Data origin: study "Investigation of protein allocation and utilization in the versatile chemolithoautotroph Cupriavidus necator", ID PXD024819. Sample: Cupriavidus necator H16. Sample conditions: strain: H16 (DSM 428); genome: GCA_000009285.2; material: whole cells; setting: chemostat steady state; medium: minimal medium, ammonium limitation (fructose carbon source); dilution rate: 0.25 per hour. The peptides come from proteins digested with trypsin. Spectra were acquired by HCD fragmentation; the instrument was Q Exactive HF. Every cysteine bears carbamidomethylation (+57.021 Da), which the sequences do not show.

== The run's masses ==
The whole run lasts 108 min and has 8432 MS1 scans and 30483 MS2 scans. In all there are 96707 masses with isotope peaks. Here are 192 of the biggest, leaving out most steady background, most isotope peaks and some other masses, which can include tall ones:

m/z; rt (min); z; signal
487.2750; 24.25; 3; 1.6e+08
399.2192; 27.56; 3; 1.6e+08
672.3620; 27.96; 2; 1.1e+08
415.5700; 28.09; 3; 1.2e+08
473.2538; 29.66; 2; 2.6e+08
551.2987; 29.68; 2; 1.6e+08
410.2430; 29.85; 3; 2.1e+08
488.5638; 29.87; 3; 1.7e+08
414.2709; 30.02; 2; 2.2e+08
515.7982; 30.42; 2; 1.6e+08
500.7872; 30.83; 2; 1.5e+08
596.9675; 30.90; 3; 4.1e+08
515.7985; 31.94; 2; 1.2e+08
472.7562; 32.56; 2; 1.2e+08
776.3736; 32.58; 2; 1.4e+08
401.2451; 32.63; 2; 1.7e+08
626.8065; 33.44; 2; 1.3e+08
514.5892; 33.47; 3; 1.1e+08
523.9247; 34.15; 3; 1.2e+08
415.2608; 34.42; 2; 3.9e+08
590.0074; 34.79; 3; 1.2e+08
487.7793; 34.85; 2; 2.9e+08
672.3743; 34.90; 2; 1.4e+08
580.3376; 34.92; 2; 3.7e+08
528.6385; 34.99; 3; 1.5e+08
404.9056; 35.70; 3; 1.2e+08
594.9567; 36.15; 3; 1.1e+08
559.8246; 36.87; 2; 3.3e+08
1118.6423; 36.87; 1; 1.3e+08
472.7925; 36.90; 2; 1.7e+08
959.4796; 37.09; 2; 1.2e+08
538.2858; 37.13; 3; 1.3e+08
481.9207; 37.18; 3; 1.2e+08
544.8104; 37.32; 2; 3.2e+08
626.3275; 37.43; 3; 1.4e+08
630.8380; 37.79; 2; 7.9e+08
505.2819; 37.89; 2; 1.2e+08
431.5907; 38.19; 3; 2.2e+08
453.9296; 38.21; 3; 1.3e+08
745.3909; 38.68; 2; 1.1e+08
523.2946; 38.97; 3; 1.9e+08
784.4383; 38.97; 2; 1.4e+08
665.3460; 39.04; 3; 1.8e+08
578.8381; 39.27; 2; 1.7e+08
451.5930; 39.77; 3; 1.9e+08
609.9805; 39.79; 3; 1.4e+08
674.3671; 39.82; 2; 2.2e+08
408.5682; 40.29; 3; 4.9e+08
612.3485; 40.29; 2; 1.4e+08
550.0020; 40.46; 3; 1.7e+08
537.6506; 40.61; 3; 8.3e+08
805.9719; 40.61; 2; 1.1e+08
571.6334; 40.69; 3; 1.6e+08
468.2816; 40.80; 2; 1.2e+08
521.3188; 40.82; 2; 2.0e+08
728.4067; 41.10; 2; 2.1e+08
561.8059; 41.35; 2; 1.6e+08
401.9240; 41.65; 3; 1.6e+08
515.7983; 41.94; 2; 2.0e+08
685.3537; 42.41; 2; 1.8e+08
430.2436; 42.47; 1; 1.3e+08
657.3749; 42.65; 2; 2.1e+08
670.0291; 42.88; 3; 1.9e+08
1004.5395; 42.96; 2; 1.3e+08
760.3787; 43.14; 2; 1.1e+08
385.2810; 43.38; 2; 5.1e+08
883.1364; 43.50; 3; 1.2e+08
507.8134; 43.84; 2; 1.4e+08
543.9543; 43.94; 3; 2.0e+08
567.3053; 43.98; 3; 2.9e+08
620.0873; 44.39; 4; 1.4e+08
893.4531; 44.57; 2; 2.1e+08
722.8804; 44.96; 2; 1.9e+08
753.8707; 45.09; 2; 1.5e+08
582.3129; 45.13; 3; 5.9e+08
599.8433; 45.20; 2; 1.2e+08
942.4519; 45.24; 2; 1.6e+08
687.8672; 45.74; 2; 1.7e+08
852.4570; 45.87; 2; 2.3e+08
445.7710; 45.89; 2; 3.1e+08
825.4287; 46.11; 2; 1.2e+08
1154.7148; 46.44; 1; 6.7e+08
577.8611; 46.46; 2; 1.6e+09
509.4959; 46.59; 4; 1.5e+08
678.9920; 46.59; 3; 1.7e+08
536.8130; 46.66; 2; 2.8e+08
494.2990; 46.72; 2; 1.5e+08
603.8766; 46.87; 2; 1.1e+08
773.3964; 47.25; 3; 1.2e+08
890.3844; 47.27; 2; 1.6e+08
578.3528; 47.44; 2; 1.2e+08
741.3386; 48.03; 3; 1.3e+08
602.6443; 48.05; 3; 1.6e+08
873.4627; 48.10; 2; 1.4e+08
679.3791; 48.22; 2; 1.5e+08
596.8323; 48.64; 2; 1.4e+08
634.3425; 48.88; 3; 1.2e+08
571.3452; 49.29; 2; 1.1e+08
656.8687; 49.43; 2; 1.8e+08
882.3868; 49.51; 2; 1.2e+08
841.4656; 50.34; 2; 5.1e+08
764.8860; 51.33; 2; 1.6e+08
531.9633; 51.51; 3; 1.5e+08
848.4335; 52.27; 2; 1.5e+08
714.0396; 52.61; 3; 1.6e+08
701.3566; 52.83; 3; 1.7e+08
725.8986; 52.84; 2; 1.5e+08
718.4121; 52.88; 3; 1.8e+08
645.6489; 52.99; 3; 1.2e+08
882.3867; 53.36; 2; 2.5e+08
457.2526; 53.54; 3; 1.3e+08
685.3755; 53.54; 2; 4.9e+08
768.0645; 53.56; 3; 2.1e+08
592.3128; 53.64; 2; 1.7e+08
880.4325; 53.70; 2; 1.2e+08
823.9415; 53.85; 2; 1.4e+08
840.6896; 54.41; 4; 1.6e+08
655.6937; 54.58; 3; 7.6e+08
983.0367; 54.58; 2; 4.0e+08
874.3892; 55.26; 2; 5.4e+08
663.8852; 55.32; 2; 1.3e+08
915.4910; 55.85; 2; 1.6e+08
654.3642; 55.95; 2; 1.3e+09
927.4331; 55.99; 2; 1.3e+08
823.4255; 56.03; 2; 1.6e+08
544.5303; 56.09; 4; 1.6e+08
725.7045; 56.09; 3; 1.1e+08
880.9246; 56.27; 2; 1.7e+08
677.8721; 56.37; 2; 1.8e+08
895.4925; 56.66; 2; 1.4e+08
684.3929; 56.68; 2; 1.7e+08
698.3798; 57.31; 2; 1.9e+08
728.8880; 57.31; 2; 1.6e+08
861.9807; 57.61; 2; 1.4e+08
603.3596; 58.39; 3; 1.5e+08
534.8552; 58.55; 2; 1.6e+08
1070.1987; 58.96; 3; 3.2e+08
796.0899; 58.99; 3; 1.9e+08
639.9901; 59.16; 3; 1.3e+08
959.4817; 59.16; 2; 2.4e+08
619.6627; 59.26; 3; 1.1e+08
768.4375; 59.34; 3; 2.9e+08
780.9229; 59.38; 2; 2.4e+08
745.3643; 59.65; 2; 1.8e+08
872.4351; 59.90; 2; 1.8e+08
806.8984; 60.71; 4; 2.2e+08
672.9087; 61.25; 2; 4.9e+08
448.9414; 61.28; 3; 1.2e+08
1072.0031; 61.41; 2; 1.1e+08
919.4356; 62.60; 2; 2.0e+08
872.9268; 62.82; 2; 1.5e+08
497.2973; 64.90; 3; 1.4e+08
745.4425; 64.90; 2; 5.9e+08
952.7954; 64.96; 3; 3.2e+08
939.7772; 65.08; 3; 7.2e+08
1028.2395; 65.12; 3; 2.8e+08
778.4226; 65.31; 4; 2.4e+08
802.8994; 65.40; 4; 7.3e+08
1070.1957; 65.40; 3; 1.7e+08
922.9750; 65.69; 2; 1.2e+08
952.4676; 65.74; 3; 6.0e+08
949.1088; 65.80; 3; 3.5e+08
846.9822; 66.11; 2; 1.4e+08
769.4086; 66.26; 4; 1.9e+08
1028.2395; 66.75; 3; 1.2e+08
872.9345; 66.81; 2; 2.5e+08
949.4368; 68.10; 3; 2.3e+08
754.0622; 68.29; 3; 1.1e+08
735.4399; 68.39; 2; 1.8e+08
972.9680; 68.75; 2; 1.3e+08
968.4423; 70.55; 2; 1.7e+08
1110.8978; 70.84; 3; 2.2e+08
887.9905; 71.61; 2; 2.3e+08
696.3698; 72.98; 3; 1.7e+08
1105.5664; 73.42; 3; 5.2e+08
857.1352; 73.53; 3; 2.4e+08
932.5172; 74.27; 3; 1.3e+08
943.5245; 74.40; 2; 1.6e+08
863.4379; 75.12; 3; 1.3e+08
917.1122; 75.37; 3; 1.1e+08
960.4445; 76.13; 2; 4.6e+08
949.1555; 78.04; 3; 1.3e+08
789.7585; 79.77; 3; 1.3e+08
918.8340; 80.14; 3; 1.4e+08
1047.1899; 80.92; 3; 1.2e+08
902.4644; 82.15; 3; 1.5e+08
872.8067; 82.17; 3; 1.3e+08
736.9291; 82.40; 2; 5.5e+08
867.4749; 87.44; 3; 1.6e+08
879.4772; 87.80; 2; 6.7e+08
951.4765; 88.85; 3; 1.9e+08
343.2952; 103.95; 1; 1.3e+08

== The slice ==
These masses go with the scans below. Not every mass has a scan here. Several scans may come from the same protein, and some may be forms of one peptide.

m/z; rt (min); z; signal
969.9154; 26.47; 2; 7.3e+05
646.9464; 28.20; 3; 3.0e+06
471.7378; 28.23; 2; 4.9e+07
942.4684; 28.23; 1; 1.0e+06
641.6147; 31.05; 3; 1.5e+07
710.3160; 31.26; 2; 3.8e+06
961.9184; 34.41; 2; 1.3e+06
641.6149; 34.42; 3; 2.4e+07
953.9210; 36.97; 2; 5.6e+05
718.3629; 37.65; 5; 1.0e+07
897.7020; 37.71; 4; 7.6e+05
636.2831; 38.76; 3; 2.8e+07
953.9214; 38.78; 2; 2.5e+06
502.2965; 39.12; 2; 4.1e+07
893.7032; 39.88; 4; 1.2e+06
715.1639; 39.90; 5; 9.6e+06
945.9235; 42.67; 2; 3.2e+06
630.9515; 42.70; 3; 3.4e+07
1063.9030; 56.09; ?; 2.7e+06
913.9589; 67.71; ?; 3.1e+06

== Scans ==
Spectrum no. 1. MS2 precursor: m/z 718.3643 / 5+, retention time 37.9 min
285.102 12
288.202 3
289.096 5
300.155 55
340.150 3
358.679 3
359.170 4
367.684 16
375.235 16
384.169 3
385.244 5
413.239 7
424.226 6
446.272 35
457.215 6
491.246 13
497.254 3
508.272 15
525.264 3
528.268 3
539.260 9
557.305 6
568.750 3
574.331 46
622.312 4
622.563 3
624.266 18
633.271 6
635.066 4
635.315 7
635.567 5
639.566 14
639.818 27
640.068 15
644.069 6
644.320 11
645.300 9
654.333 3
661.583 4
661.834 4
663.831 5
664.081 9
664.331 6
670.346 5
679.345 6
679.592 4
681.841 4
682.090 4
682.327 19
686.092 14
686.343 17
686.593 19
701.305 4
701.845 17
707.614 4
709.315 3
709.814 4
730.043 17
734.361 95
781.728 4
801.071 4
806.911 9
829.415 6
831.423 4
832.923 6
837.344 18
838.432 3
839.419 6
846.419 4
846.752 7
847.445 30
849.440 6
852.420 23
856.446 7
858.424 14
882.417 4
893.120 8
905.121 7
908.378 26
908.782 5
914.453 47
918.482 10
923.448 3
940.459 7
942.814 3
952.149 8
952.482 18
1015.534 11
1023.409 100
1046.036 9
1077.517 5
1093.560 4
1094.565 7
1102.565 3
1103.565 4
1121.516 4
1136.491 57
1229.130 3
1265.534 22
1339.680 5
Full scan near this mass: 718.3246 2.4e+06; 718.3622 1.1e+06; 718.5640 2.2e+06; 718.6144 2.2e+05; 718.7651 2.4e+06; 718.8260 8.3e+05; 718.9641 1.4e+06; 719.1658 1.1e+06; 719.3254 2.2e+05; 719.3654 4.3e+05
Interpreted peaks:
285.102  b2
288.202  y2
358.679  y6-H2O 2+
359.170  y6-NH3 2+
367.684  y6 2+
375.235  y3
384.169  b3
424.226  y7 2+
446.272  y4
497.254  b4
508.272  y9 2+
539.260  b10 2+
557.305  y5-NH3
574.331  y5
645.300  b12 2+
701.845  b13 2+
734.361  y6
806.911  b15 2+
829.415  b23 3+
847.445  y7
856.446  b16 2+
858.424  b24 3+
882.417  y16 2+
914.453  b26 3+
918.482  y8
940.459  b9
952.149  b27 3+
952.482  b27 3+ M+1
1015.534  y9
1077.517  b10
1093.560  y20 2+
1102.565  y10
1103.565  y10 M+1
Proposed peptide: HM[Oxidation]VLAAAETHPDIPIVLHQDHGSSPAICQASIR
Posterior probability: 0.99
Source protein: Fructose-bisphosphate aldolase, chromosomal (cbbAC, Q59100)

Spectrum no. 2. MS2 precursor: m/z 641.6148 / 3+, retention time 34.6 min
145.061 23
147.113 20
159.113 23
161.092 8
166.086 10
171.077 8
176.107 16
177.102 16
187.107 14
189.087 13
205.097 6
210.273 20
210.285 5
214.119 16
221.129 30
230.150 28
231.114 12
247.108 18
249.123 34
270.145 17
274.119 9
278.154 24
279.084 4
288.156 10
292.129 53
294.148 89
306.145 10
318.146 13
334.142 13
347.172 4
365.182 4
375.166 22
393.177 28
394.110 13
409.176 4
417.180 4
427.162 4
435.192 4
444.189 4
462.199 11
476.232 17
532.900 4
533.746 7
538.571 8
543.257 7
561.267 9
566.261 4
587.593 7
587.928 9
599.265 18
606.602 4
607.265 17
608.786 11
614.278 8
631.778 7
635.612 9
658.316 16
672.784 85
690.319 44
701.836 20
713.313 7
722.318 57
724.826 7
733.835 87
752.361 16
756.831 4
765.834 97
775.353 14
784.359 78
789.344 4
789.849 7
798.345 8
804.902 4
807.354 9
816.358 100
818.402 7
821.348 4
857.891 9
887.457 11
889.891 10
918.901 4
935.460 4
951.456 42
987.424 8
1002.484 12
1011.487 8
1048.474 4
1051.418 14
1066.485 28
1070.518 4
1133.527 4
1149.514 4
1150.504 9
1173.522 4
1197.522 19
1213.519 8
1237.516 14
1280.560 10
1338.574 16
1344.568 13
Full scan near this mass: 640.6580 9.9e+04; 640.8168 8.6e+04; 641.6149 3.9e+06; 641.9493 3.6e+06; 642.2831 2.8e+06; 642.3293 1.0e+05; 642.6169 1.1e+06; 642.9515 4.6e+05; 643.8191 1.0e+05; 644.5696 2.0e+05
Interpreted peaks:
145.061  b2
147.113  y1
159.113  internal SV-CO
161.092  internal TS-CO
171.077  internal TS-H2O
177.102  internal GF-CO
187.107  internal SV
189.087  internal TS
205.097  internal GF
221.129  internal FT-CO
230.150  y2-CH4SO
231.114  internal FT-H2O
249.123  internal FT
270.145  internal TSV-H2O
274.119  b3-H2O
279.084  internal M[Oxidation]M
288.156  internal TSV
292.129  b3
294.148  y2
306.145  internal GFT
334.142  internal SVM[Oxidation]
365.182  a4
375.166  b4-H2O
393.177  b4
394.110  internal M[Oxidation]MD
409.176  y3
435.192  internal TSVM[Oxidation]
462.199  b5-H2O
476.232  y8 2+
533.746  y9 2+
561.267  b6-H2O
599.265  y10 2+
635.612  prec-H2O 3+
672.784  y11 2+
690.319  y12-CH4SO 2+
713.313  y12-H2O 2+
722.318  y12 2+
733.835  y13-CH4SO 2+
756.831  y13-H2O 2+
765.834  y13 2+
784.359  y14-CH4SO 2+
807.354  y14-H2O 2+
816.358  y14 2+
857.891  y15-CH4SO 2+
887.457  y8-CH4SO
889.891  y15 2+
951.456  y8
1002.484  y9-CH4SO
1048.474  y9-H2O
1066.485  y9
1133.527  y10-CH4SO
1197.522  y10
1280.560  y11-CH4SO
1344.568  y11
Proposed peptide: SGFTSVM[Oxidation]MDGSLREDM[Oxidation]K
Posterior probability: 0.55
Other possibilities: SGFTSVMM[Oxidation]DGSLREDM[Oxidation]K - 0.45
Source protein: Fructose-bisphosphate aldolase, chromosomal (cbbAC, Q59100) (or a close relative)

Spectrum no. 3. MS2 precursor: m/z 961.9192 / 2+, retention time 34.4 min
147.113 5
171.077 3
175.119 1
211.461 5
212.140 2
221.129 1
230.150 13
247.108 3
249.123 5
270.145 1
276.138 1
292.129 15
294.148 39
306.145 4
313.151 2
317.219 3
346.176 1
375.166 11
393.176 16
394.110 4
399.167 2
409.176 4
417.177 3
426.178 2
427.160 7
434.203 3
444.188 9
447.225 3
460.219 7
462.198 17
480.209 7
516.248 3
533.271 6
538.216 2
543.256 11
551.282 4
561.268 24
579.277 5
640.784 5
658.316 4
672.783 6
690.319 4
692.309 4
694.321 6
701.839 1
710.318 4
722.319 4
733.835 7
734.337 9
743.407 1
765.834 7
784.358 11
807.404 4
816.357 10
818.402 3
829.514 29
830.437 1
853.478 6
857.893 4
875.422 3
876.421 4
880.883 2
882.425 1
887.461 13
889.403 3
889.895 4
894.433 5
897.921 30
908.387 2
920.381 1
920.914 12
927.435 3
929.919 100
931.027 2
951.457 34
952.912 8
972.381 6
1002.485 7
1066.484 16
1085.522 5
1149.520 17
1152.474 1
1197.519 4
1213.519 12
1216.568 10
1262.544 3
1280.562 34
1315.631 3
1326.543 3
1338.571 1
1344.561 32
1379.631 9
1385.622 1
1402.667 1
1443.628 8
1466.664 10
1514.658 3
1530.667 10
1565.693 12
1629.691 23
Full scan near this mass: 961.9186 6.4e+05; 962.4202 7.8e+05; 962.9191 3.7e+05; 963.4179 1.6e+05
Interpreted peaks:
147.113  y1
221.129  internal FT-CO
230.150  y2-CH4SO
249.123  internal FT
276.138  y2-H2O
292.129  b3
294.148  y2
306.145  internal GFT
375.166  b4-H2O
393.176  b4
394.110  internal MM[Oxidation]D
409.176  y3
462.198  b5-H2O
480.209  b5
538.216  y4
551.282  a6
561.268  b6-H2O
579.277  b6
640.784  y11-CH4SO 2+
672.783  y11 2+
690.319  y12-CH4SO 2+
692.309  b7-H2O
694.321  y5
710.318  b7
722.319  y12 2+
733.835  y13-CH4SO 2+
734.337  y13-CH4SO 2+ M+1
743.407  y6-CH4SO
765.834  y13 2+
784.358  y14-CH4SO 2+
807.404  y6
816.357  y14 2+
830.437  y7-CH4SO
857.893  y15-CH4SO 2+
876.421  y7-H2O
880.883  y15-H2O 2+
887.461  y8-CH4SO
889.895  y15 2+
894.433  y7
908.387  b9-CH4SO
929.919  prec-CH4SO 2+
951.457  y8
952.912  prec-H2O 2+
972.381  b9
1002.485  y9-CH4SO
1066.484  y9
1149.520  y10-CH4SO
1213.519  y10
1280.562  y11-CH4SO
1326.543  y11-H2O
1344.561  y11
1379.631  y12-CH4SO
1385.622  b13
1443.628  y12
1466.664  y13-CH4SO
1514.658  b14
1530.667  y13
1565.693  b15-CH4SO
1629.691  b15
Proposed peptide: SGFTSVMM[Oxidation]DGSLREDM[Oxidation]K
Posterior probability: 0.99
Source protein: Fructose-bisphosphate aldolase, chromosomal (cbbAC, Q59100) (or a close relative)

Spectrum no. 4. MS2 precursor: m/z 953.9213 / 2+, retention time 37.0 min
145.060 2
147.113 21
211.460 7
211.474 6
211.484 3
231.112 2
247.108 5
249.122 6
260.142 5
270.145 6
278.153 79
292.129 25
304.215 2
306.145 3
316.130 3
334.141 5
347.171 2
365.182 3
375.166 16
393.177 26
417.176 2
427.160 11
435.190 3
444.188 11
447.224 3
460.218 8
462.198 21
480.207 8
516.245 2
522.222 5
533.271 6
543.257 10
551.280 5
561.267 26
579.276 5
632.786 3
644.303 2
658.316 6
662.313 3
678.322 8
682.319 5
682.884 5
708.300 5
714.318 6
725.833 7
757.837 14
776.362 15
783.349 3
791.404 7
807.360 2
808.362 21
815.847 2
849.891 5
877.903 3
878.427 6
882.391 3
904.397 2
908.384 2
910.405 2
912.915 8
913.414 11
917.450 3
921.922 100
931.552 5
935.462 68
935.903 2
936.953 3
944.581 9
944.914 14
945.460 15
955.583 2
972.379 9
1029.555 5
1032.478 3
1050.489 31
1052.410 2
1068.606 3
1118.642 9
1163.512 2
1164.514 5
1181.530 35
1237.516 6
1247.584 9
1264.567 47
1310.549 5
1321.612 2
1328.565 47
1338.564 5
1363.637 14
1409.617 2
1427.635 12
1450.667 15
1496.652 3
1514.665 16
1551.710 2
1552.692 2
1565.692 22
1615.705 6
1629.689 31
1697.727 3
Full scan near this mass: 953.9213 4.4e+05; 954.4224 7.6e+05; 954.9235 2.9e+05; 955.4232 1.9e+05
Relative to scan 3, this peptide measures about 16.00 Da lighter. The peaks in common include scan 3's b3, b4, b5, b6, b9, b14, b15 and y1. Shifted by that mass: scan 3's y2 to 278.153, y4 to 522.222, y5 to 678.322, y6 to 791.404, y8 to 935.462.
Interpreted peaks:
145.060  b2
147.113  y1
231.112  internal FT-H2O
249.122  internal FT
260.142  y2-H2O
278.153  y2
292.129  b3
306.145  internal GFT
316.130  internal SVM[Oxidation]-H2O
334.141  internal SVM[Oxidation]
365.182  a4
375.166  b4-H2O
393.177  b4
435.190  internal TSVM[Oxidation]
462.198  b5-H2O
480.207  b5
522.222  y4
551.280  a6
561.267  b6-H2O
579.276  b6
662.313  b7-CH4SO
678.322  y5
682.319  y12-CH4SO 2+
708.300  b7-H2O
714.318  y12 2+
757.837  b14 2+
776.362  y14-CH4SO 2+
791.404  y6
808.362  y14 2+
908.384  b9-CH4SO
910.405  y16 2+
917.450  y8-H2O
921.922  prec-CH4SO 2+
935.462  y8
944.914  prec-H2O 2+
972.379  b9
1032.478  y9-H2O
1050.489  y9
1163.512  y10-H2O
1164.514  y10-NH3
1181.530  y10
1264.567  y11-CH4SO
1310.549  y11-H2O
1328.565  y11
1363.637  y12-CH4SO
1409.617  y12-H2O
1427.635  y12
1450.667  y13-CH4SO
1496.652  b14-H2O
1514.665  b14
1551.710  y14-CH4SO
1565.692  b15-CH4SO
1615.705  y14
1629.689  b15
Proposed peptide: SGFTSVM[Oxidation]MDGSLREDMK
Posterior probability: 0.99
Source protein: Fructose-bisphosphate aldolase, chromosomal (cbbAC, Q59100) (or a close relative)

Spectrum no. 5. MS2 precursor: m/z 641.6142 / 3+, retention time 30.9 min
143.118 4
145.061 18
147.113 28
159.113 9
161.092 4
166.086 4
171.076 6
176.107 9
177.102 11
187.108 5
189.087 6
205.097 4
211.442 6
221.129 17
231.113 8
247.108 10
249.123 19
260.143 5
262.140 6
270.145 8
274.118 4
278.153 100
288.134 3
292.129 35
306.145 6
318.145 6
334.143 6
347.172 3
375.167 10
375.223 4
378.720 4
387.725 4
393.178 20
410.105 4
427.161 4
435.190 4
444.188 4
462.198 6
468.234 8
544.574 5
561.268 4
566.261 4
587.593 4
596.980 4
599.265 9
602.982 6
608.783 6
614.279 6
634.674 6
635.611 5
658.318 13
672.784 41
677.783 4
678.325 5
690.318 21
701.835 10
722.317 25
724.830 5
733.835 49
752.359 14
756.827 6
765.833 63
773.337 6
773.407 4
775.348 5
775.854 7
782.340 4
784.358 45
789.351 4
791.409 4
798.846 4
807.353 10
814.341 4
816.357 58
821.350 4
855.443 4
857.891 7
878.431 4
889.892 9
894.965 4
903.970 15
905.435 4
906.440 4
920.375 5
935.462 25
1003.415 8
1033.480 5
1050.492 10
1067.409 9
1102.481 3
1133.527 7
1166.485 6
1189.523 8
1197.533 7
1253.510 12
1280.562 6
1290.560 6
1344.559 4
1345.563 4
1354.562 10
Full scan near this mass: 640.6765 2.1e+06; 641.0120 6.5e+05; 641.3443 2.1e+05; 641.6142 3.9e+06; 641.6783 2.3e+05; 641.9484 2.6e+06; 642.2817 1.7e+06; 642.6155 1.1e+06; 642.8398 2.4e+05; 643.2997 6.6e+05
Same neutral mass as scan 3, at another charge, but 4 min earlier. A modification may sit on another residue here, which would move the fragments between the two sites. The peaks in common include that scan's b3, b4, y1, y11, y11 2+, y12 2+, y14 2+ and y15 2+.
Interpreted peaks:
145.061  b2
147.113  y1
159.113  internal SV-CO
161.092  internal TS-CO
171.076  internal TS-H2O
177.102  internal GF-CO
187.108  internal SV
189.087  internal TS
205.097  internal GF
221.129  internal FT-CO
231.113  internal FT-H2O
249.123  internal FT
260.143  y2-H2O
274.118  b3-H2O
278.153  y2
288.134  internal GFT-H2O
292.129  b3
306.145  internal GFT
334.143  internal SVM[Oxidation]
375.167  b4-H2O
393.178  b4
410.105  internal M[Oxidation]M[Oxidation]D
435.190  internal TSVM[Oxidation]
462.198  b5-H2O
468.234  y8 2+
544.574  y14 3+
561.268  b6-H2O
599.265  y10 2+
635.611  prec-H2O 3+
672.784  y11 2+
678.325  y5
690.318  y12-CH4SO 2+
722.317  y12 2+
756.827  b14-H2O 2+
765.833  b14 2+
784.358  y14-CH4SO 2+
791.409  y6
807.353  y14-H2O 2+
814.341  b15-H2O 2+
816.357  y14 2+
857.891  y15-CH4SO 2+
889.892  y15 2+
935.462  y8
1050.492  y9
1133.527  y10-CH4SO
1197.533  y10
1280.562  y11-CH4SO
1344.559  y11
1345.563  y11 M+1
Proposed peptide: SGFTSVM[Oxidation]M[Oxidation]DGSLREDMK
Posterior probability: 0.99
Source protein: Fructose-bisphosphate aldolase, chromosomal (cbbAC, Q59100) (or a close relative)

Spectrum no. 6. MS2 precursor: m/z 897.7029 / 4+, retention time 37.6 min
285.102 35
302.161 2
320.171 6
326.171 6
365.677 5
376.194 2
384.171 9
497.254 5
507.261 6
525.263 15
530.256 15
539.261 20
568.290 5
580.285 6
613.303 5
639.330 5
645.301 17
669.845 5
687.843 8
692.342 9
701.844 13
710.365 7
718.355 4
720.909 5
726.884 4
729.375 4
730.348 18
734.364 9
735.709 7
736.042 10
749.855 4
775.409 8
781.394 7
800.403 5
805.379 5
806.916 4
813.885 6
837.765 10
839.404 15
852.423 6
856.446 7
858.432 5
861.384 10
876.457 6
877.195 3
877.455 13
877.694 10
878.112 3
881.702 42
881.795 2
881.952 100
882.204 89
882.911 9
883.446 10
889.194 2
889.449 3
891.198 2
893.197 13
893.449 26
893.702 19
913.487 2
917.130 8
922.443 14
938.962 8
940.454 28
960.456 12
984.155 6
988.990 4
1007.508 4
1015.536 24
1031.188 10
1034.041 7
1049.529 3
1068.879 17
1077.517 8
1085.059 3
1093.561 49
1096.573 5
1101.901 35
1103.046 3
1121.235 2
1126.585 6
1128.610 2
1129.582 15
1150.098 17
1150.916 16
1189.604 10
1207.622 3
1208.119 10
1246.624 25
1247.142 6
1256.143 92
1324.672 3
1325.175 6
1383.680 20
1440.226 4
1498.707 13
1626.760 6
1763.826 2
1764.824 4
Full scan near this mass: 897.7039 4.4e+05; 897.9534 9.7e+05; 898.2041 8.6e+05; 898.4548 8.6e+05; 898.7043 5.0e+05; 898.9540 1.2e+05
Same neutral mass as scan 1, in a different charge state and at about the same time. Shared peaks include that scan's b12 2+, b13 2+, b15 2+, b16 2+, b24 3+, y6, y9 and y20 2+.
Interpreted peaks:
285.102  b2
320.171  b6 2+
326.171  internal PDI
384.171  b3
497.254  b4
530.256  b10-H2O 2+
539.261  b10 2+
568.290  b5
639.330  b6
645.301  b12 2+
692.342  y13 2+
701.844  b13 2+
710.365  b7
729.375  y20 3+
734.364  y6
735.709  b20 3+
736.042  b20 3+ M+1
749.855  y14 2+
775.409  b8-CH4SO
781.394  b21 3+
800.403  b22 3+
805.379  y15-NH3 2+
806.916  b15 2+
813.885  y15 2+
837.765  y23 3+
839.404  b8
856.446  b16 2+
858.432  b24 3+
876.457  b9-CH4SO
881.702  prec-CH4SO 4+
881.952  prec-CH4SO 4+ M+1
882.204  prec-CH4SO 4+ M+2
883.446  y24 3+
893.197  prec-H2O 4+
893.449  prec-NH3 4+
893.702  prec-NH3 4+ M+1
917.130  y25 3+
922.443  b9-H2O
938.962  y17 2+
940.454  b9
1007.508  y28 3+
1015.536  y9
1031.188  y29 3+
1068.879  y30 3+
1077.517  b10
1085.059  y20-NH3 2+
1093.561  y20 2+
1101.901  y31 3+
1150.098  y21 2+
1150.916  y32 3+
1189.604  y11
1207.622  y22 2+
1246.624  y12
1247.142  y23-H2O 2+
1256.143  y23 2+
1324.672  y24 2+
1325.175  y24 2+ M+1
1383.680  y13
1498.707  y14
1626.760  y15
1763.826  y16
1764.824  y16 M+1
Proposed peptide: HM[Oxidation]VLAAAETHPDIPIVLHQDHGSSPAICQASIR
Posterior probability: 0.99
Source protein: Fructose-bisphosphate aldolase, chromosomal (cbbAC, Q59100)

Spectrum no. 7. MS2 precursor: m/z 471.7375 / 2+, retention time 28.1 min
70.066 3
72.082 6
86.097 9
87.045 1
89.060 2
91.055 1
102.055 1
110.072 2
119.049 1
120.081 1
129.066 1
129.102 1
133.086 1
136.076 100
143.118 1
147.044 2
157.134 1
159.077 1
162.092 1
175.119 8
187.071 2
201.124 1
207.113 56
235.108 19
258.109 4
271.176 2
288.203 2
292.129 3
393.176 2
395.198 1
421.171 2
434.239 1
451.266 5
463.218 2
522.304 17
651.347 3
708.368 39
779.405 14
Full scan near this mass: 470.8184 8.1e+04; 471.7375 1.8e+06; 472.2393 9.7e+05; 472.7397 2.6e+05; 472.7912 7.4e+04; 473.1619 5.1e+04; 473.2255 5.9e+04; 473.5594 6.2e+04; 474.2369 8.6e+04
Interpreted peaks:
86.097  imm L/I
102.055  imm E
129.066  internal AG
136.076  imm Y
159.077  internal GE-CO
175.119  y1
187.071  internal GE
207.113  a2
235.108  b2
258.109  internal AGE
271.176  y2-NH3
288.203  y2
292.129  b3
393.176  a4
421.171  b4
434.239  y3-NH3
451.266  y3
522.304  y4
651.347  y5
708.368  y6
779.405  y7
Proposed peptide: YAGEAYLR
Posterior probability: 0.99
Source protein: Fructose-bisphosphate aldolase, chromosomal (cbbAC, Q59100) (or a close relative)

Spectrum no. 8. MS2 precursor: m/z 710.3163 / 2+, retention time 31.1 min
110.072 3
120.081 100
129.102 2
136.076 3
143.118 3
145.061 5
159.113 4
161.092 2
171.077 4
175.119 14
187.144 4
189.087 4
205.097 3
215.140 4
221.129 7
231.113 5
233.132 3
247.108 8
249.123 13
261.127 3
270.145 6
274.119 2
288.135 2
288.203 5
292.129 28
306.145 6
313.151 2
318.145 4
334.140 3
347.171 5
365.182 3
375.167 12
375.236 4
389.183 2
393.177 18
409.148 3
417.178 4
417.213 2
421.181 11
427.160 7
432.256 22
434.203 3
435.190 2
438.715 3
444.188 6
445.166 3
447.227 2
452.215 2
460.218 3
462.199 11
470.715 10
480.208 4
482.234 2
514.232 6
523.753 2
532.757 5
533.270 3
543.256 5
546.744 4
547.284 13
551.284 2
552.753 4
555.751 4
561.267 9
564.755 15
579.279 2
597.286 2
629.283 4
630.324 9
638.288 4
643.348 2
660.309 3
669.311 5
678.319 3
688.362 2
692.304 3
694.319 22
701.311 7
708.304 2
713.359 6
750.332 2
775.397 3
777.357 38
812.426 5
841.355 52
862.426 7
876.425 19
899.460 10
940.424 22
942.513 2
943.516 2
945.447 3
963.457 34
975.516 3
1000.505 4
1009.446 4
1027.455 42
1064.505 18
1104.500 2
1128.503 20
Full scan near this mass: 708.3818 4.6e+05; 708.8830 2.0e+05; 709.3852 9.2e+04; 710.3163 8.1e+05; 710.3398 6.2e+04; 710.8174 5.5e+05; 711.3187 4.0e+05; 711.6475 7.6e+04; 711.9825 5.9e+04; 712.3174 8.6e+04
Relative to scan 4, the neutral mass is about 487.21 Da lighter. Recurring here: scan 4's b2, b3, b4, b5 and b6. Moved by the same mass, divided by the ion's charge: that scan's y10 to 694.319 (y6 here), y11 to 841.355 (y7 here), y12 to 940.424 (y8 here), y12 2+ to 470.715 (y8 2+ here), y14 to 1128.503 (y10 here).
Interpreted peaks:
120.081  imm F
145.061  b2
161.092  internal TS-CO
171.077  internal TS-H2O
175.119  y1
189.087  internal TS
205.097  internal GF
221.129  internal FT-CO
231.113  internal FT-H2O
249.123  internal FT
274.119  b3-H2O
288.135  internal GFT-H2O
288.203  y2
292.129  b3
306.145  internal GFT
365.182  a4
375.167  b4-H2O
375.236  y3
389.183  y7-CH4SO 2+
393.177  b4
421.181  y7 2+
432.256  y4
435.190  internal TSVM[Oxidation]
438.715  y8-CH4SO 2+
452.215  a5
462.199  b5-H2O
470.715  y8 2+
480.208  b5
482.234  y9-CH4SO 2+
514.232  y9 2+
532.757  y10-CH4SO 2+
547.284  y5
551.284  a6
555.751  y10-H2O 2+
561.267  b6-H2O
564.755  y10 2+
579.279  b6
629.283  y11-H2O 2+
630.324  y6-CH4SO
638.288  y11 2+
678.319  prec-CH4SO 2+
694.319  y6
701.311  prec-H2O 2+
708.304  b7-H2O
777.357  y7-CH4SO
841.355  y7
876.425  y8-CH4SO
940.424  y8
963.457  y9-CH4SO
1009.446  y9-H2O
1027.455  y9
1064.505  y10-CH4SO
1128.503  y10
Proposed peptide: SGFTSVM[Oxidation]M[Oxidation]DGSLR
Posterior probability: 0.99
Source protein: Fructose-bisphosphate aldolase, chromosomal (cbbAC, Q59100) (or a close relative)

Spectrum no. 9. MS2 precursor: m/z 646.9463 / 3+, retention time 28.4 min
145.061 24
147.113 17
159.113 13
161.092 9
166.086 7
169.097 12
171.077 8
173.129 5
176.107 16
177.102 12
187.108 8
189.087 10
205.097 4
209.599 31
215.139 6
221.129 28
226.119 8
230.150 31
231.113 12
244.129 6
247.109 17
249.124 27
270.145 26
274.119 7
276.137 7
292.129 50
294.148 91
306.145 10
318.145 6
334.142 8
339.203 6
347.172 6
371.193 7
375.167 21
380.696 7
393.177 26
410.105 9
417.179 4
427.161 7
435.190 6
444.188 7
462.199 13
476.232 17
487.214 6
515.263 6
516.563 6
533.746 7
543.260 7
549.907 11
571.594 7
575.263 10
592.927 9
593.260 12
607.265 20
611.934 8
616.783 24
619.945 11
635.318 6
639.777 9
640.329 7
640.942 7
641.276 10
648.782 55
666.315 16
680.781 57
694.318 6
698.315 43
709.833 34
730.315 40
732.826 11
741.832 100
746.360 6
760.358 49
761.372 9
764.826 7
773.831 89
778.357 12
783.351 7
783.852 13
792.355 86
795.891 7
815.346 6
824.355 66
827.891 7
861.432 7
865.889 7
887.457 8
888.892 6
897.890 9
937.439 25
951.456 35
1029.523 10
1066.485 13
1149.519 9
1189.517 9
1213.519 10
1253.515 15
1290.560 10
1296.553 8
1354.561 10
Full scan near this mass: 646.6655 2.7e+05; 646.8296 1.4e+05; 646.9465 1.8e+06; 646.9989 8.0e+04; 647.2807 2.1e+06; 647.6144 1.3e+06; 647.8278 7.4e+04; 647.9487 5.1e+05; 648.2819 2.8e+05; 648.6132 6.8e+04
Against scan 3, the neutral mass is about 15.99 Da heavier. Recurring here: that scan's b3, b4, y1, y2, y5, y8 and y9. Shifted by that mass, divided by the ion's charge: that scan's y11 2+ to 680.781, y12 2+ to 730.315, y13 2+ to 773.831, y14 2+ to 824.355, y15 2+ to 897.890.
Interpreted peaks:
145.061  b2
147.113  y1
230.150  y2-CH4SO
274.119  b3-H2O
276.137  y2-H2O
292.129  b3
294.148  y2
306.145  internal GFT
375.167  b4-H2O
393.177  b4
410.105  internal MM[Dioxidation]D
462.199  b5-H2O
476.232  y8 2+
533.746  y9 2+
549.907  y14 3+
640.942  prec-H2O 3+
641.276  prec-NH3 3+
648.782  y11-CH4SO 2+
680.781  y11 2+
694.318  y5
698.315  y12-CH4SO 2+
730.315  y12 2+
741.832  y13-CH4SO 2+
764.826  y13-H2O 2+
773.831  y13 2+
792.355  y14-CH4SO 2+
815.346  y14-H2O 2+
824.355  y14 2+
865.889  y15-CH4SO 2+
887.457  y8-CH4SO
888.892  y15-H2O 2+
897.890  y15 2+
951.456  y8
1066.485  y9
1296.553  y11-CH4SO
Proposed peptide: SGFTSVMM[Dioxidation]DGSLREDM[Oxidation]K
Posterior probability: 0.55
Other possibilities: SGFTSVM[Dioxidation]MDGSLREDM[Oxidation]K - 0.35
Source protein: Fructose-bisphosphate aldolase, chromosomal (cbbAC, Q59100) (or a close relative)

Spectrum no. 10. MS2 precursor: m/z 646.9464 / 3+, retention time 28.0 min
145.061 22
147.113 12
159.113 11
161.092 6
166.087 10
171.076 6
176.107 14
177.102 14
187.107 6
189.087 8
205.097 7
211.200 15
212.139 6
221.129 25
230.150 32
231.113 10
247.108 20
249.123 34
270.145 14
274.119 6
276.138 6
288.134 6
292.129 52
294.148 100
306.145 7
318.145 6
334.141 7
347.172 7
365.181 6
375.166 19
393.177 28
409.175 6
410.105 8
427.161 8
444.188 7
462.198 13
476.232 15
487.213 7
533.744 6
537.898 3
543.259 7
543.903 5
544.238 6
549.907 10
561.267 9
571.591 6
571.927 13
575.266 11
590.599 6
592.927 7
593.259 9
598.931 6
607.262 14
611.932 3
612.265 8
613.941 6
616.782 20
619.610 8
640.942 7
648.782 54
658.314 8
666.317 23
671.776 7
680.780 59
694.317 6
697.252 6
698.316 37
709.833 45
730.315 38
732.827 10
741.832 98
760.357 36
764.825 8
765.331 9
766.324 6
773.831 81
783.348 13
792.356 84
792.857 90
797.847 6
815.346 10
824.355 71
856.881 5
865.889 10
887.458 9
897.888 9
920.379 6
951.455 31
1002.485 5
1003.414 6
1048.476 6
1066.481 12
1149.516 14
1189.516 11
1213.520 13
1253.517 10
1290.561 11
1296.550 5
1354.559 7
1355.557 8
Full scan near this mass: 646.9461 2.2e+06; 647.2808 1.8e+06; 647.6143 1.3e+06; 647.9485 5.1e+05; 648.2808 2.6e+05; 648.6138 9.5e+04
Against scan 3, this peptide measures about 15.99 Da heavier. Recurring here: scan 3's b3, b4, y1, y2, y3, y5, y8 and y9. Moved by the same mass, divided by the ion's charge: that scan's y11 2+ to 680.780, y12 2+ to 730.315, y13 2+ to 773.831, y14 2+ to 824.355, y15 2+ to 897.888.
Interpreted peaks:
145.061  b2
147.113  y1
230.150  y2-CH4SO
274.119  b3-H2O
276.138  y2-H2O
288.134  internal GFT-H2O
292.129  b3
294.148  y2
306.145  internal GFT
365.181  a4
375.166  b4-H2O
393.177  b4
409.175  y3
410.105  internal MM[Dioxidation]D
462.198  b5-H2O
476.232  y8 2+
533.744  y9 2+
549.907  y14 3+
561.267  b6-H2O
598.931  y15 3+
640.942  prec-H2O 3+
648.782  y11-CH4SO 2+
671.776  y11-H2O 2+
680.780  y11 2+
694.317  y5
698.316  y12-CH4SO 2+
730.315  y12 2+
741.832  y13-CH4SO 2+
764.825  y13-H2O 2+
765.331  y13-H2O 2+ M+1
773.831  y13 2+
792.356  y14-CH4SO 2+
792.857  y14-CH4SO 2+ M+1
815.346  y14-H2O 2+
824.355  y14 2+
865.889  y15-CH4SO 2+
887.458  y8-CH4SO
897.888  y15 2+
951.455  y8
1002.485  y9-CH4SO
1048.476  y9-H2O
1066.481  y9
1296.550  y11-CH4SO
Proposed peptide: SGFTSVMM[Dioxidation]DGSLREDM[Oxidation]K
Posterior probability: 0.65
Other possibilities: SGFTSVM[Dioxidation]MDGSLREDM[Oxidation]K - 0.25
Source protein: Fructose-bisphosphate aldolase, chromosomal (cbbAC, Q59100) (or a close relative)

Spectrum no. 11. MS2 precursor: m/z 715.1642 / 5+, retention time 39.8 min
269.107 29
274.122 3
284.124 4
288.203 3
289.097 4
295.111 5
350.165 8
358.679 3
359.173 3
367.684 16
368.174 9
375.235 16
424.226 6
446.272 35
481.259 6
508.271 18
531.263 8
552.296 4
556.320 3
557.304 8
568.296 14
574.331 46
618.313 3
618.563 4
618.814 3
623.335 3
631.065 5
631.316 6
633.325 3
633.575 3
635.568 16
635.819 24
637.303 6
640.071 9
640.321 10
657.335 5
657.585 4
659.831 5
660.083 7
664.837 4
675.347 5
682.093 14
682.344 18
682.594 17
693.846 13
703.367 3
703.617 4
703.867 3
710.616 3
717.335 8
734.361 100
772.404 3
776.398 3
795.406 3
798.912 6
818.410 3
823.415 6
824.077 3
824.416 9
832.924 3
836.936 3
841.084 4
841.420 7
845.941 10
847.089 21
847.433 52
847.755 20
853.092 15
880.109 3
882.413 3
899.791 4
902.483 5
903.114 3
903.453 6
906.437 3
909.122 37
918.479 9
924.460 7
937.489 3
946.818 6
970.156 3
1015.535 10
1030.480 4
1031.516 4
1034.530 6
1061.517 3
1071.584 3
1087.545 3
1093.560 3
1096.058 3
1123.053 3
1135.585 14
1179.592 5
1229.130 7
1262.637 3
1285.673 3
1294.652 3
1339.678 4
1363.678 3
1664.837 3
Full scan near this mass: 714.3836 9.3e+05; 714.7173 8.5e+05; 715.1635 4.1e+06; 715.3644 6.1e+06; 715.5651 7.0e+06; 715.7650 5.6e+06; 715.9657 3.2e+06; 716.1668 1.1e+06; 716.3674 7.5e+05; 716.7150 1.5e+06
Against scan 6, this peptide measures about 16.00 Da lighter. Shared peaks include scan 6's y6, y9 and y20 2+. Shifted by that mass: that scan's b2 to 269.107, b3 to 368.174, b4 to 481.259, b5 to 552.296, b6 to 623.335.
Interpreted peaks:
269.107  b2
274.122  internal IC
288.203  y2
289.097  internal CQ
350.165  b3-H2O
358.679  y6-H2O 2+
359.173  y6-NH3 2+
367.684  y6 2+
368.174  b3
375.235  y3
424.226  y7 2+
446.272  y4
481.259  b4
508.271  y9 2+
531.263  b10 2+
552.296  b5
556.320  y5-H2O
557.304  y5-NH3
574.331  y5
623.335  b6
637.303  b12 2+
693.846  b13 2+
717.335  y6-NH3
734.361  y6
798.912  b15 2+
823.415  b8
824.077  b23 3+
824.416  b23 3+ M+1
853.092  b24 3+
882.413  y16 2+
909.122  b26 3+
918.479  y8
924.460  b9
946.818  b27 3+
1015.535  y9
1061.517  b10
1093.560  y20 2+
Proposed peptide: HMVLAAAETHPDIPIVLHQDHGSSPAICQASIR
Posterior probability: 0.99
Source protein: Fructose-bisphosphate aldolase, chromosomal (cbbAC, Q59100)

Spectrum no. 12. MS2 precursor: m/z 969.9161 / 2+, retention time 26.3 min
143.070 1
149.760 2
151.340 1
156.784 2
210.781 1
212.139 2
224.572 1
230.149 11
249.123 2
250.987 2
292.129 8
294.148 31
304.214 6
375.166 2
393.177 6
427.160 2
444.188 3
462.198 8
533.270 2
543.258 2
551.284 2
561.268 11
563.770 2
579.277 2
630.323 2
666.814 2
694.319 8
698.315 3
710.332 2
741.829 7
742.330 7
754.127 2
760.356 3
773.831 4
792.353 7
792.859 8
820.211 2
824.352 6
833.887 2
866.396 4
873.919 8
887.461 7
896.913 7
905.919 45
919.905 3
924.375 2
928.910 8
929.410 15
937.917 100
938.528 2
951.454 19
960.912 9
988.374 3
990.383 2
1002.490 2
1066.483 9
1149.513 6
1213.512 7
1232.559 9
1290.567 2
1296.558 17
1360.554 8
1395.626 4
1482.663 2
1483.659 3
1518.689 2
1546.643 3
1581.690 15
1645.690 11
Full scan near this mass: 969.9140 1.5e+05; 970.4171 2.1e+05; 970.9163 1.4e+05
Compared with scan 3, this peptide measures about 15.99 Da heavier. Shared peaks include that scan's b3, b4, b6, y2, y5, y8 and y9. Shifted by that mass, divided by the ion's charge: scan 3's b9 to 988.374, b15 to 1645.690, y11 to 1360.554, y13 to 1546.643, y13 2+ to 773.831.
Interpreted peaks:
230.149  y2-CH4SO
292.129  b3
294.148  y2
375.166  b4-H2O
393.177  b4
462.198  b5-H2O
551.284  a6
561.268  b6-H2O
579.277  b6
630.323  y5-CH4SO
694.319  y5
741.829  y13-CH4SO 2+
742.330  y13-CH4SO 2+ M+1
773.831  y13 2+
792.353  y14-CH4SO 2+
792.859  y14-CH4SO 2+ M+1
824.352  y14 2+
887.461  y8-CH4SO
937.917  prec-CH4SO 2+
951.454  y8
960.912  prec-H2O 2+
988.374  b9
1002.490  y9-CH4SO
1066.483  y9
1296.558  y11-CH4SO
1360.554  y11
1395.626  y12-CH4SO
1482.663  y13-CH4SO
1483.659  y13-CH4SO M+1
1546.643  y13
1645.690  b15
Proposed peptide: SGFTSVMM[Dioxidation]DGSLREDM[Oxidation]K
Posterior probability: 0.55
Other possibilities: SGFTSVM[Dioxidation]MDGSLREDM[Oxidation]K - 0.35
Source protein: Fructose-bisphosphate aldolase, chromosomal (cbbAC, Q59100) (or a close relative)

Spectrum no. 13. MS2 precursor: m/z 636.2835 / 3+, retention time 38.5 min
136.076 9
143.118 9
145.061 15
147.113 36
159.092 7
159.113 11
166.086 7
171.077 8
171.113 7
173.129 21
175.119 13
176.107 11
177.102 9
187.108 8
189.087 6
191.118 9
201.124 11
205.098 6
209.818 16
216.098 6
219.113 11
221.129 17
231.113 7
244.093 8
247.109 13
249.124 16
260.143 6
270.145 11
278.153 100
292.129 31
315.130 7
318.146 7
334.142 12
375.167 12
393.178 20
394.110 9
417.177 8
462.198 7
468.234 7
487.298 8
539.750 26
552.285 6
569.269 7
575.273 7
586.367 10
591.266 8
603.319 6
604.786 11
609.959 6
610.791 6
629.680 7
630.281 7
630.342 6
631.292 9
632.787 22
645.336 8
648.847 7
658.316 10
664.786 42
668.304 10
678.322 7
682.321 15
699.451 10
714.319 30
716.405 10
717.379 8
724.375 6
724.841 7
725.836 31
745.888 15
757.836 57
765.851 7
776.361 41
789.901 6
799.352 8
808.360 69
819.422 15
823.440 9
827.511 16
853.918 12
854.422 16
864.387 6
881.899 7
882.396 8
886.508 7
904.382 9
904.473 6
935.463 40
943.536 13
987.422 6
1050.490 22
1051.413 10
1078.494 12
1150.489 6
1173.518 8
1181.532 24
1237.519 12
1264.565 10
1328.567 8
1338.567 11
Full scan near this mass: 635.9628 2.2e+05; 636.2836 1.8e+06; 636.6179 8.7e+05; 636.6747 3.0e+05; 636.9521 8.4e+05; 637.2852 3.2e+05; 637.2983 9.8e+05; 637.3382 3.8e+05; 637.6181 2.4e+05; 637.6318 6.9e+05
The same neutral mass as scan 4, in a different charge state, but 2 min later. The peaks in common include scan 4's y2, y5, y8, y9, y10, y11, y12 2+ and y14 2+.
Interpreted peaks:
145.061  b2
147.113  y1
159.113  internal SV-CO
171.077  internal TS-H2O
173.129  internal SL-CO
177.102  internal GF-CO
187.108  internal SV
189.087  internal TS
201.124  internal SL
205.098  internal GF
221.129  internal FT-CO
231.113  internal FT-H2O
249.124  internal FT
260.143  y2-H2O
278.153  y2
292.129  b3
334.142  internal SVM[Oxidation]
375.167  b4-H2O
393.178  b4
394.110  internal M[Oxidation]MD
462.198  b5-H2O
468.234  y8 2+
591.266  y10 2+
630.281  prec-H2O 3+
632.787  y11-CH4SO 2+
664.786  y11 2+
678.322  y5
682.321  y12-CH4SO 2+
714.319  y12 2+
757.836  b14 2+
776.361  y14-CH4SO 2+
799.352  y14-H2O 2+
808.360  y14 2+
881.899  y15 2+
882.396  y15 2+ M+1
935.463  y8
1050.490  y9
1181.532  y10
1264.565  y11-CH4SO
1328.567  y11
Proposed peptide: SGFTSVM[Oxidation]MDGSLREDMK
Posterior probability: 0.98
Source protein: Fructose-bisphosphate aldolase, chromosomal (cbbAC, Q59100) (or a close relative)

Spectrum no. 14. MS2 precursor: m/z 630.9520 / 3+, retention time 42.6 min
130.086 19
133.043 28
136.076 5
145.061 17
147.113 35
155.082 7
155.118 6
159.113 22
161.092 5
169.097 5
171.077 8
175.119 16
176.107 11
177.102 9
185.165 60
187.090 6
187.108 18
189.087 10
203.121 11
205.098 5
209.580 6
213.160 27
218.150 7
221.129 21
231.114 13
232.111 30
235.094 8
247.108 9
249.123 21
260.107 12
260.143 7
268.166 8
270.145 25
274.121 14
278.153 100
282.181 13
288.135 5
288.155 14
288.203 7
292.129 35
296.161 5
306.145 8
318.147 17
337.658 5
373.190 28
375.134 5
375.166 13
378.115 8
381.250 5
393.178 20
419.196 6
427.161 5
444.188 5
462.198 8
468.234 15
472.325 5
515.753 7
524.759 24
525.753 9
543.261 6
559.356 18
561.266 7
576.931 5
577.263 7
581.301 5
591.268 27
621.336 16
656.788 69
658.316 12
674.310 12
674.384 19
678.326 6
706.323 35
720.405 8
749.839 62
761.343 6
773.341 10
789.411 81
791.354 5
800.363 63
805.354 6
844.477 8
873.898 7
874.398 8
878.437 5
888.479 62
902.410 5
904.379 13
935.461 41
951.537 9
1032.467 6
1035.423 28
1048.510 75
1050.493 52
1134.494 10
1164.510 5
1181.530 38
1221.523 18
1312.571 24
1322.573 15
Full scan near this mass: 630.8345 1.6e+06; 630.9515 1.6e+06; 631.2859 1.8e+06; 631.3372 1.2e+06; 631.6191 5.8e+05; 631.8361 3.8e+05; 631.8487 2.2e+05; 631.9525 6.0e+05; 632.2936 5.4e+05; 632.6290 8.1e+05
Relative to scan 4, this peptide measures about 15.99 Da lighter. Recurring here: that scan's b3, b4, y1, y2, y5, y8, y9 and y10. Moved by the same mass, divided by the ion's charge: that scan's b14 2+ to 749.839, y11 to 1312.571, y12 2+ to 706.323, y14 2+ to 800.363, y16 2+ to 902.410.
Interpreted peaks:
130.086  y1-NH3
145.061  b2
147.113  y1
159.113  internal SV-CO
161.092  internal TS-CO
169.097  internal SV-H2O
171.077  internal TS-H2O
177.102  internal GF-CO
187.108  internal SV
189.087  internal TS
203.121  internal VM-CO
205.098  internal GF
221.129  internal FT-CO
231.114  internal VM
249.123  internal FT
260.143  y2-H2O
270.145  internal TSV-H2O
274.121  b3-H2O
278.153  y2
288.135  internal GFT-H2O
288.155  internal TSV
292.129  b3
306.145  internal GFT
318.147  internal SVM
375.166  b4-H2O
378.115  internal MMD
393.178  b4
419.196  internal TSVM
462.198  b5-H2O
468.234  y8 2+
525.753  y9 2+
561.266  b6-H2O
591.268  y10 2+
656.788  y11 2+
678.326  y5
706.323  y12 2+
749.839  b14 2+
791.354  y14-H2O 2+
800.363  y14 2+
873.898  y15 2+
874.398  y15 2+ M+1
878.437  y7
902.410  y16 2+
935.461  y8
1050.493  y9
1164.510  y10-NH3
1181.530  y10
1312.571  y11
Proposed peptide: SGFTSVMMDGSLREDMK
Posterior probability: 0.99
Source protein: Fructose-bisphosphate aldolase, chromosomal (cbbAC, Q59100) (or a close relative)

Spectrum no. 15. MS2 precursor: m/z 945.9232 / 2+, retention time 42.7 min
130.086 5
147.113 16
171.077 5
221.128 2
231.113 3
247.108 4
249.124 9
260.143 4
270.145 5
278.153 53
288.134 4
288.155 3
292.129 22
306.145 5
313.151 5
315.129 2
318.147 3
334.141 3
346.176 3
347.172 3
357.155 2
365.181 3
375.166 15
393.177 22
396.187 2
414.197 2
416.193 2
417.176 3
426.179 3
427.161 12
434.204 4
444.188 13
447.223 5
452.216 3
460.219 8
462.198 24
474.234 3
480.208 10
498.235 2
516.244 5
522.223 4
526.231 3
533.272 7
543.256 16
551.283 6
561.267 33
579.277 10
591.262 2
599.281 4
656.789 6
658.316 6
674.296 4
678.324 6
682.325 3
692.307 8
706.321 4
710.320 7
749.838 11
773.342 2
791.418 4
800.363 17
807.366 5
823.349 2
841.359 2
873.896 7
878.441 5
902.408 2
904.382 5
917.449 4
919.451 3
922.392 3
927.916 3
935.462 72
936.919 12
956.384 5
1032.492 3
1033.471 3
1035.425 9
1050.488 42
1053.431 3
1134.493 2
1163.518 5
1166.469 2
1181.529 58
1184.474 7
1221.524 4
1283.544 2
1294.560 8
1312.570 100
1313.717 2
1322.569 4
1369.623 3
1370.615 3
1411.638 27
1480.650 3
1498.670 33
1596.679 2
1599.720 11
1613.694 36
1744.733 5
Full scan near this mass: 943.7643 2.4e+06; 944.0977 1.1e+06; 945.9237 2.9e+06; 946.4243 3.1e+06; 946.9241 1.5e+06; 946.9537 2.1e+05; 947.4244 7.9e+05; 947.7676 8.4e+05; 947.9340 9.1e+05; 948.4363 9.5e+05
The same neutral mass as scan 14, in a different charge state and at about the same time. Recurring here: scan 14's y10, y10 2+, y11, y11 2+, y12 2+, y14 2+, y15 2+ and y16 2+.
Interpreted peaks:
130.086  y1-NH3
147.113  y1
221.128  internal FT-CO
231.113  internal FT-H2O
249.124  internal FT
260.143  y2-H2O
270.145  internal TSV-H2O
278.153  y2
288.134  internal GFT-H2O
288.155  internal TSV
292.129  b3
306.145  internal GFT
318.147  internal SVM
365.181  a4
375.166  b4-H2O
393.177  b4
452.216  a5
462.198  b5-H2O
480.208  b5
522.223  y4
551.283  a6
561.267  b6-H2O
579.277  b6
591.262  y10 2+
656.789  y11 2+
678.324  y5
682.325  a7
692.307  b7-H2O
706.321  y12 2+
710.320  b7
749.838  b14 2+
800.363  y14 2+
823.349  b8-H2O
841.359  b8
873.896  y15 2+
878.441  y7
902.408  y16 2+
917.449  y8-H2O
935.462  y8
936.919  prec-H2O 2+
956.384  b9
1033.471  y9-NH3
1050.488  y9
1163.518  y10-H2O
1181.529  y10
1294.560  y11-H2O
1312.570  y11
1369.623  b13
1370.615  b13 M+1
1411.638  y12
1480.650  b14-H2O
1498.670  b14
1596.679  b15-NH3
1599.720  y14
1613.694  b15
1744.733  b16
Proposed peptide: SGFTSVMMDGSLREDMK
Posterior probability: 0.99
Source protein: Fructose-bisphosphate aldolase, chromosomal (cbbAC, Q59100) (or a close relative)

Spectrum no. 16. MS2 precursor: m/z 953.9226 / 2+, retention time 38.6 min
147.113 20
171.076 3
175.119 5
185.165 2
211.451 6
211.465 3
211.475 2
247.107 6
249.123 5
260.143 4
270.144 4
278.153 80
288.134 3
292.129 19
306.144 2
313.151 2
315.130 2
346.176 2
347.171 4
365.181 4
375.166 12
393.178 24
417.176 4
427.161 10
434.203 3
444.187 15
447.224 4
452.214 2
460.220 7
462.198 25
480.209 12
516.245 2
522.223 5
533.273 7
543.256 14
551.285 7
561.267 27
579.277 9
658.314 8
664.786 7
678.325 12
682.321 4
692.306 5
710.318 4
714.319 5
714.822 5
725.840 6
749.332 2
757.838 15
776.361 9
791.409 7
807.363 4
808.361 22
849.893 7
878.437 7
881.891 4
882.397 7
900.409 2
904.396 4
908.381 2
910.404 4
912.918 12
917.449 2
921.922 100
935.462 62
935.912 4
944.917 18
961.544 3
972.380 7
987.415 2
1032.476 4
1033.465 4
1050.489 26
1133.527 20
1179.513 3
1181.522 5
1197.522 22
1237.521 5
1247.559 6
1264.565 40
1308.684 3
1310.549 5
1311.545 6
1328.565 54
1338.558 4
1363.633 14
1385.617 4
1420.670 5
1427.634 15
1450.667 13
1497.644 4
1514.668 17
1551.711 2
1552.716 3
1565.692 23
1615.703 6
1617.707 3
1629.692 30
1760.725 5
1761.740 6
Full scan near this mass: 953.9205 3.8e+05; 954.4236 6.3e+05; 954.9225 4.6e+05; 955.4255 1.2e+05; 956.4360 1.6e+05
The same neutral mass as scan 13, at another charge and at about the same time. A modification may sit on another residue here, which would move the fragments between the two sites. Recurring here: that scan's y5, y8, y9, y11, y11 2+, y12 2+, y14 2+ and y15 2+.
Interpreted peaks:
147.113  y1
249.123  internal FT
260.143  y2-H2O
278.153  y2
288.134  internal GFT-H2O
292.129  b3
306.144  internal GFT
365.181  a4
375.166  b4-H2O
393.178  b4
452.214  a5
462.198  b5-H2O
480.209  b5
522.223  y4
551.285  a6
561.267  b6-H2O
579.277  b6
664.786  y11 2+
678.325  y5
682.321  a7
692.306  b7-H2O
710.318  b7
714.319  y12 2+
714.822  y12 2+ M+1
757.838  b14 2+
776.361  y14-CH4SO 2+
791.409  y6
808.361  y14 2+
849.893  y15-CH4SO 2+
878.437  y7
881.891  y15 2+
882.397  y15 2+ M+1
908.381  b9-CH4SO
910.404  y16 2+
917.449  y8-H2O
921.922  prec-CH4SO 2+
935.462  y8
944.917  prec-H2O 2+
972.380  b9
1032.476  y9-H2O
1033.465  y9-NH3
1050.489  y9
1133.527  y10-CH4SO
1179.513  y10-H2O
1197.522  y10
1264.565  y11-CH4SO
1310.549  y11-H2O
1311.545  y11-NH3
1328.565  y11
1363.633  y12-CH4SO
1385.617  b13
1427.634  y12
1450.667  y13-CH4SO
1497.644  b14-NH3
1514.668  b14
1551.711  y14-CH4SO
1552.716  y14-CH4SO M+1
1565.692  b15-CH4SO
1615.703  y14
1629.692  b15
1760.725  b16
1761.740  b16 M+1
Proposed peptide: SGFTSVMM[Oxidation]DGSLREDMK
Posterior probability: 0.99
Source protein: Fructose-bisphosphate aldolase, chromosomal (cbbAC, Q59100) (or a close relative)

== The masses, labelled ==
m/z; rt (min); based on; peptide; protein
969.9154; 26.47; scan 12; SGFTSVMM[Dioxidation]DGSLREDM[Oxidation]K (site uncertain); cbbAC (or a close relative)
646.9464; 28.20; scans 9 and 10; SGFTSVMM[Dioxidation]DGSLREDM[Oxidation]K (site uncertain); cbbAC (or a close relative)
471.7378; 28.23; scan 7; YAGEAYLR; cbbAC (or a close relative)
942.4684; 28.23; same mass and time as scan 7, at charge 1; YAGEAYLR; cbbAC (or a close relative)
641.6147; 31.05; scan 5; SGFTSVM[Oxidation]M[Oxidation]DGSLREDMK; cbbAC (or a close relative)
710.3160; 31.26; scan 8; SGFTSVM[Oxidation]M[Oxidation]DGSLR; cbbAC (or a close relative)
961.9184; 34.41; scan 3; SGFTSVMM[Oxidation]DGSLREDM[Oxidation]K; cbbAC (or a close relative)
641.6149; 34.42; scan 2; SGFTSVM[Oxidation]MDGSLREDM[Oxidation]K (site uncertain); cbbAC (or a close relative)
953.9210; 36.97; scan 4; SGFTSVM[Oxidation]MDGSLREDMK; cbbAC (or a close relative)
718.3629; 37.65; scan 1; HM[Oxidation]VLAAAETHPDIPIVLHQDHGSSPAICQASIR; cbbAC
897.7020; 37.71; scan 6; HM[Oxidation]VLAAAETHPDIPIVLHQDHGSSPAICQASIR; cbbAC
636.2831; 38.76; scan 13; SGFTSVM[Oxidation]MDGSLREDMK; cbbAC (or a close relative)
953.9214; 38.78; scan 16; SGFTSVMM[Oxidation]DGSLREDMK; cbbAC (or a close relative)
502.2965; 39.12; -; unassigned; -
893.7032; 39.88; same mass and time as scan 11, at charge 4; HMVLAAAETHPDIPIVLHQDHGSSPAICQASIR; cbbAC
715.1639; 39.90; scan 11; HMVLAAAETHPDIPIVLHQDHGSSPAICQASIR; cbbAC
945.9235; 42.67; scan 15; SGFTSVMMDGSLREDMK; cbbAC (or a close relative)
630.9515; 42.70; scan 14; SGFTSVMMDGSLREDMK; cbbAC (or a close relative)
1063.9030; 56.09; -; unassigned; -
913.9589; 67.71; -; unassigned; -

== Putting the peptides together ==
- Scans 1, 2, 3, 4, 5, 6, 7, 8, 9, 10, 11, 12, 13, 14, 15 and 16: 4 peptides of Fructose-bisphosphate aldolase, chromosomal (cbbAC, Q59100). These scans cover residues 56-113 of its 345 residues. 3 of the peptides could also come from a close relative.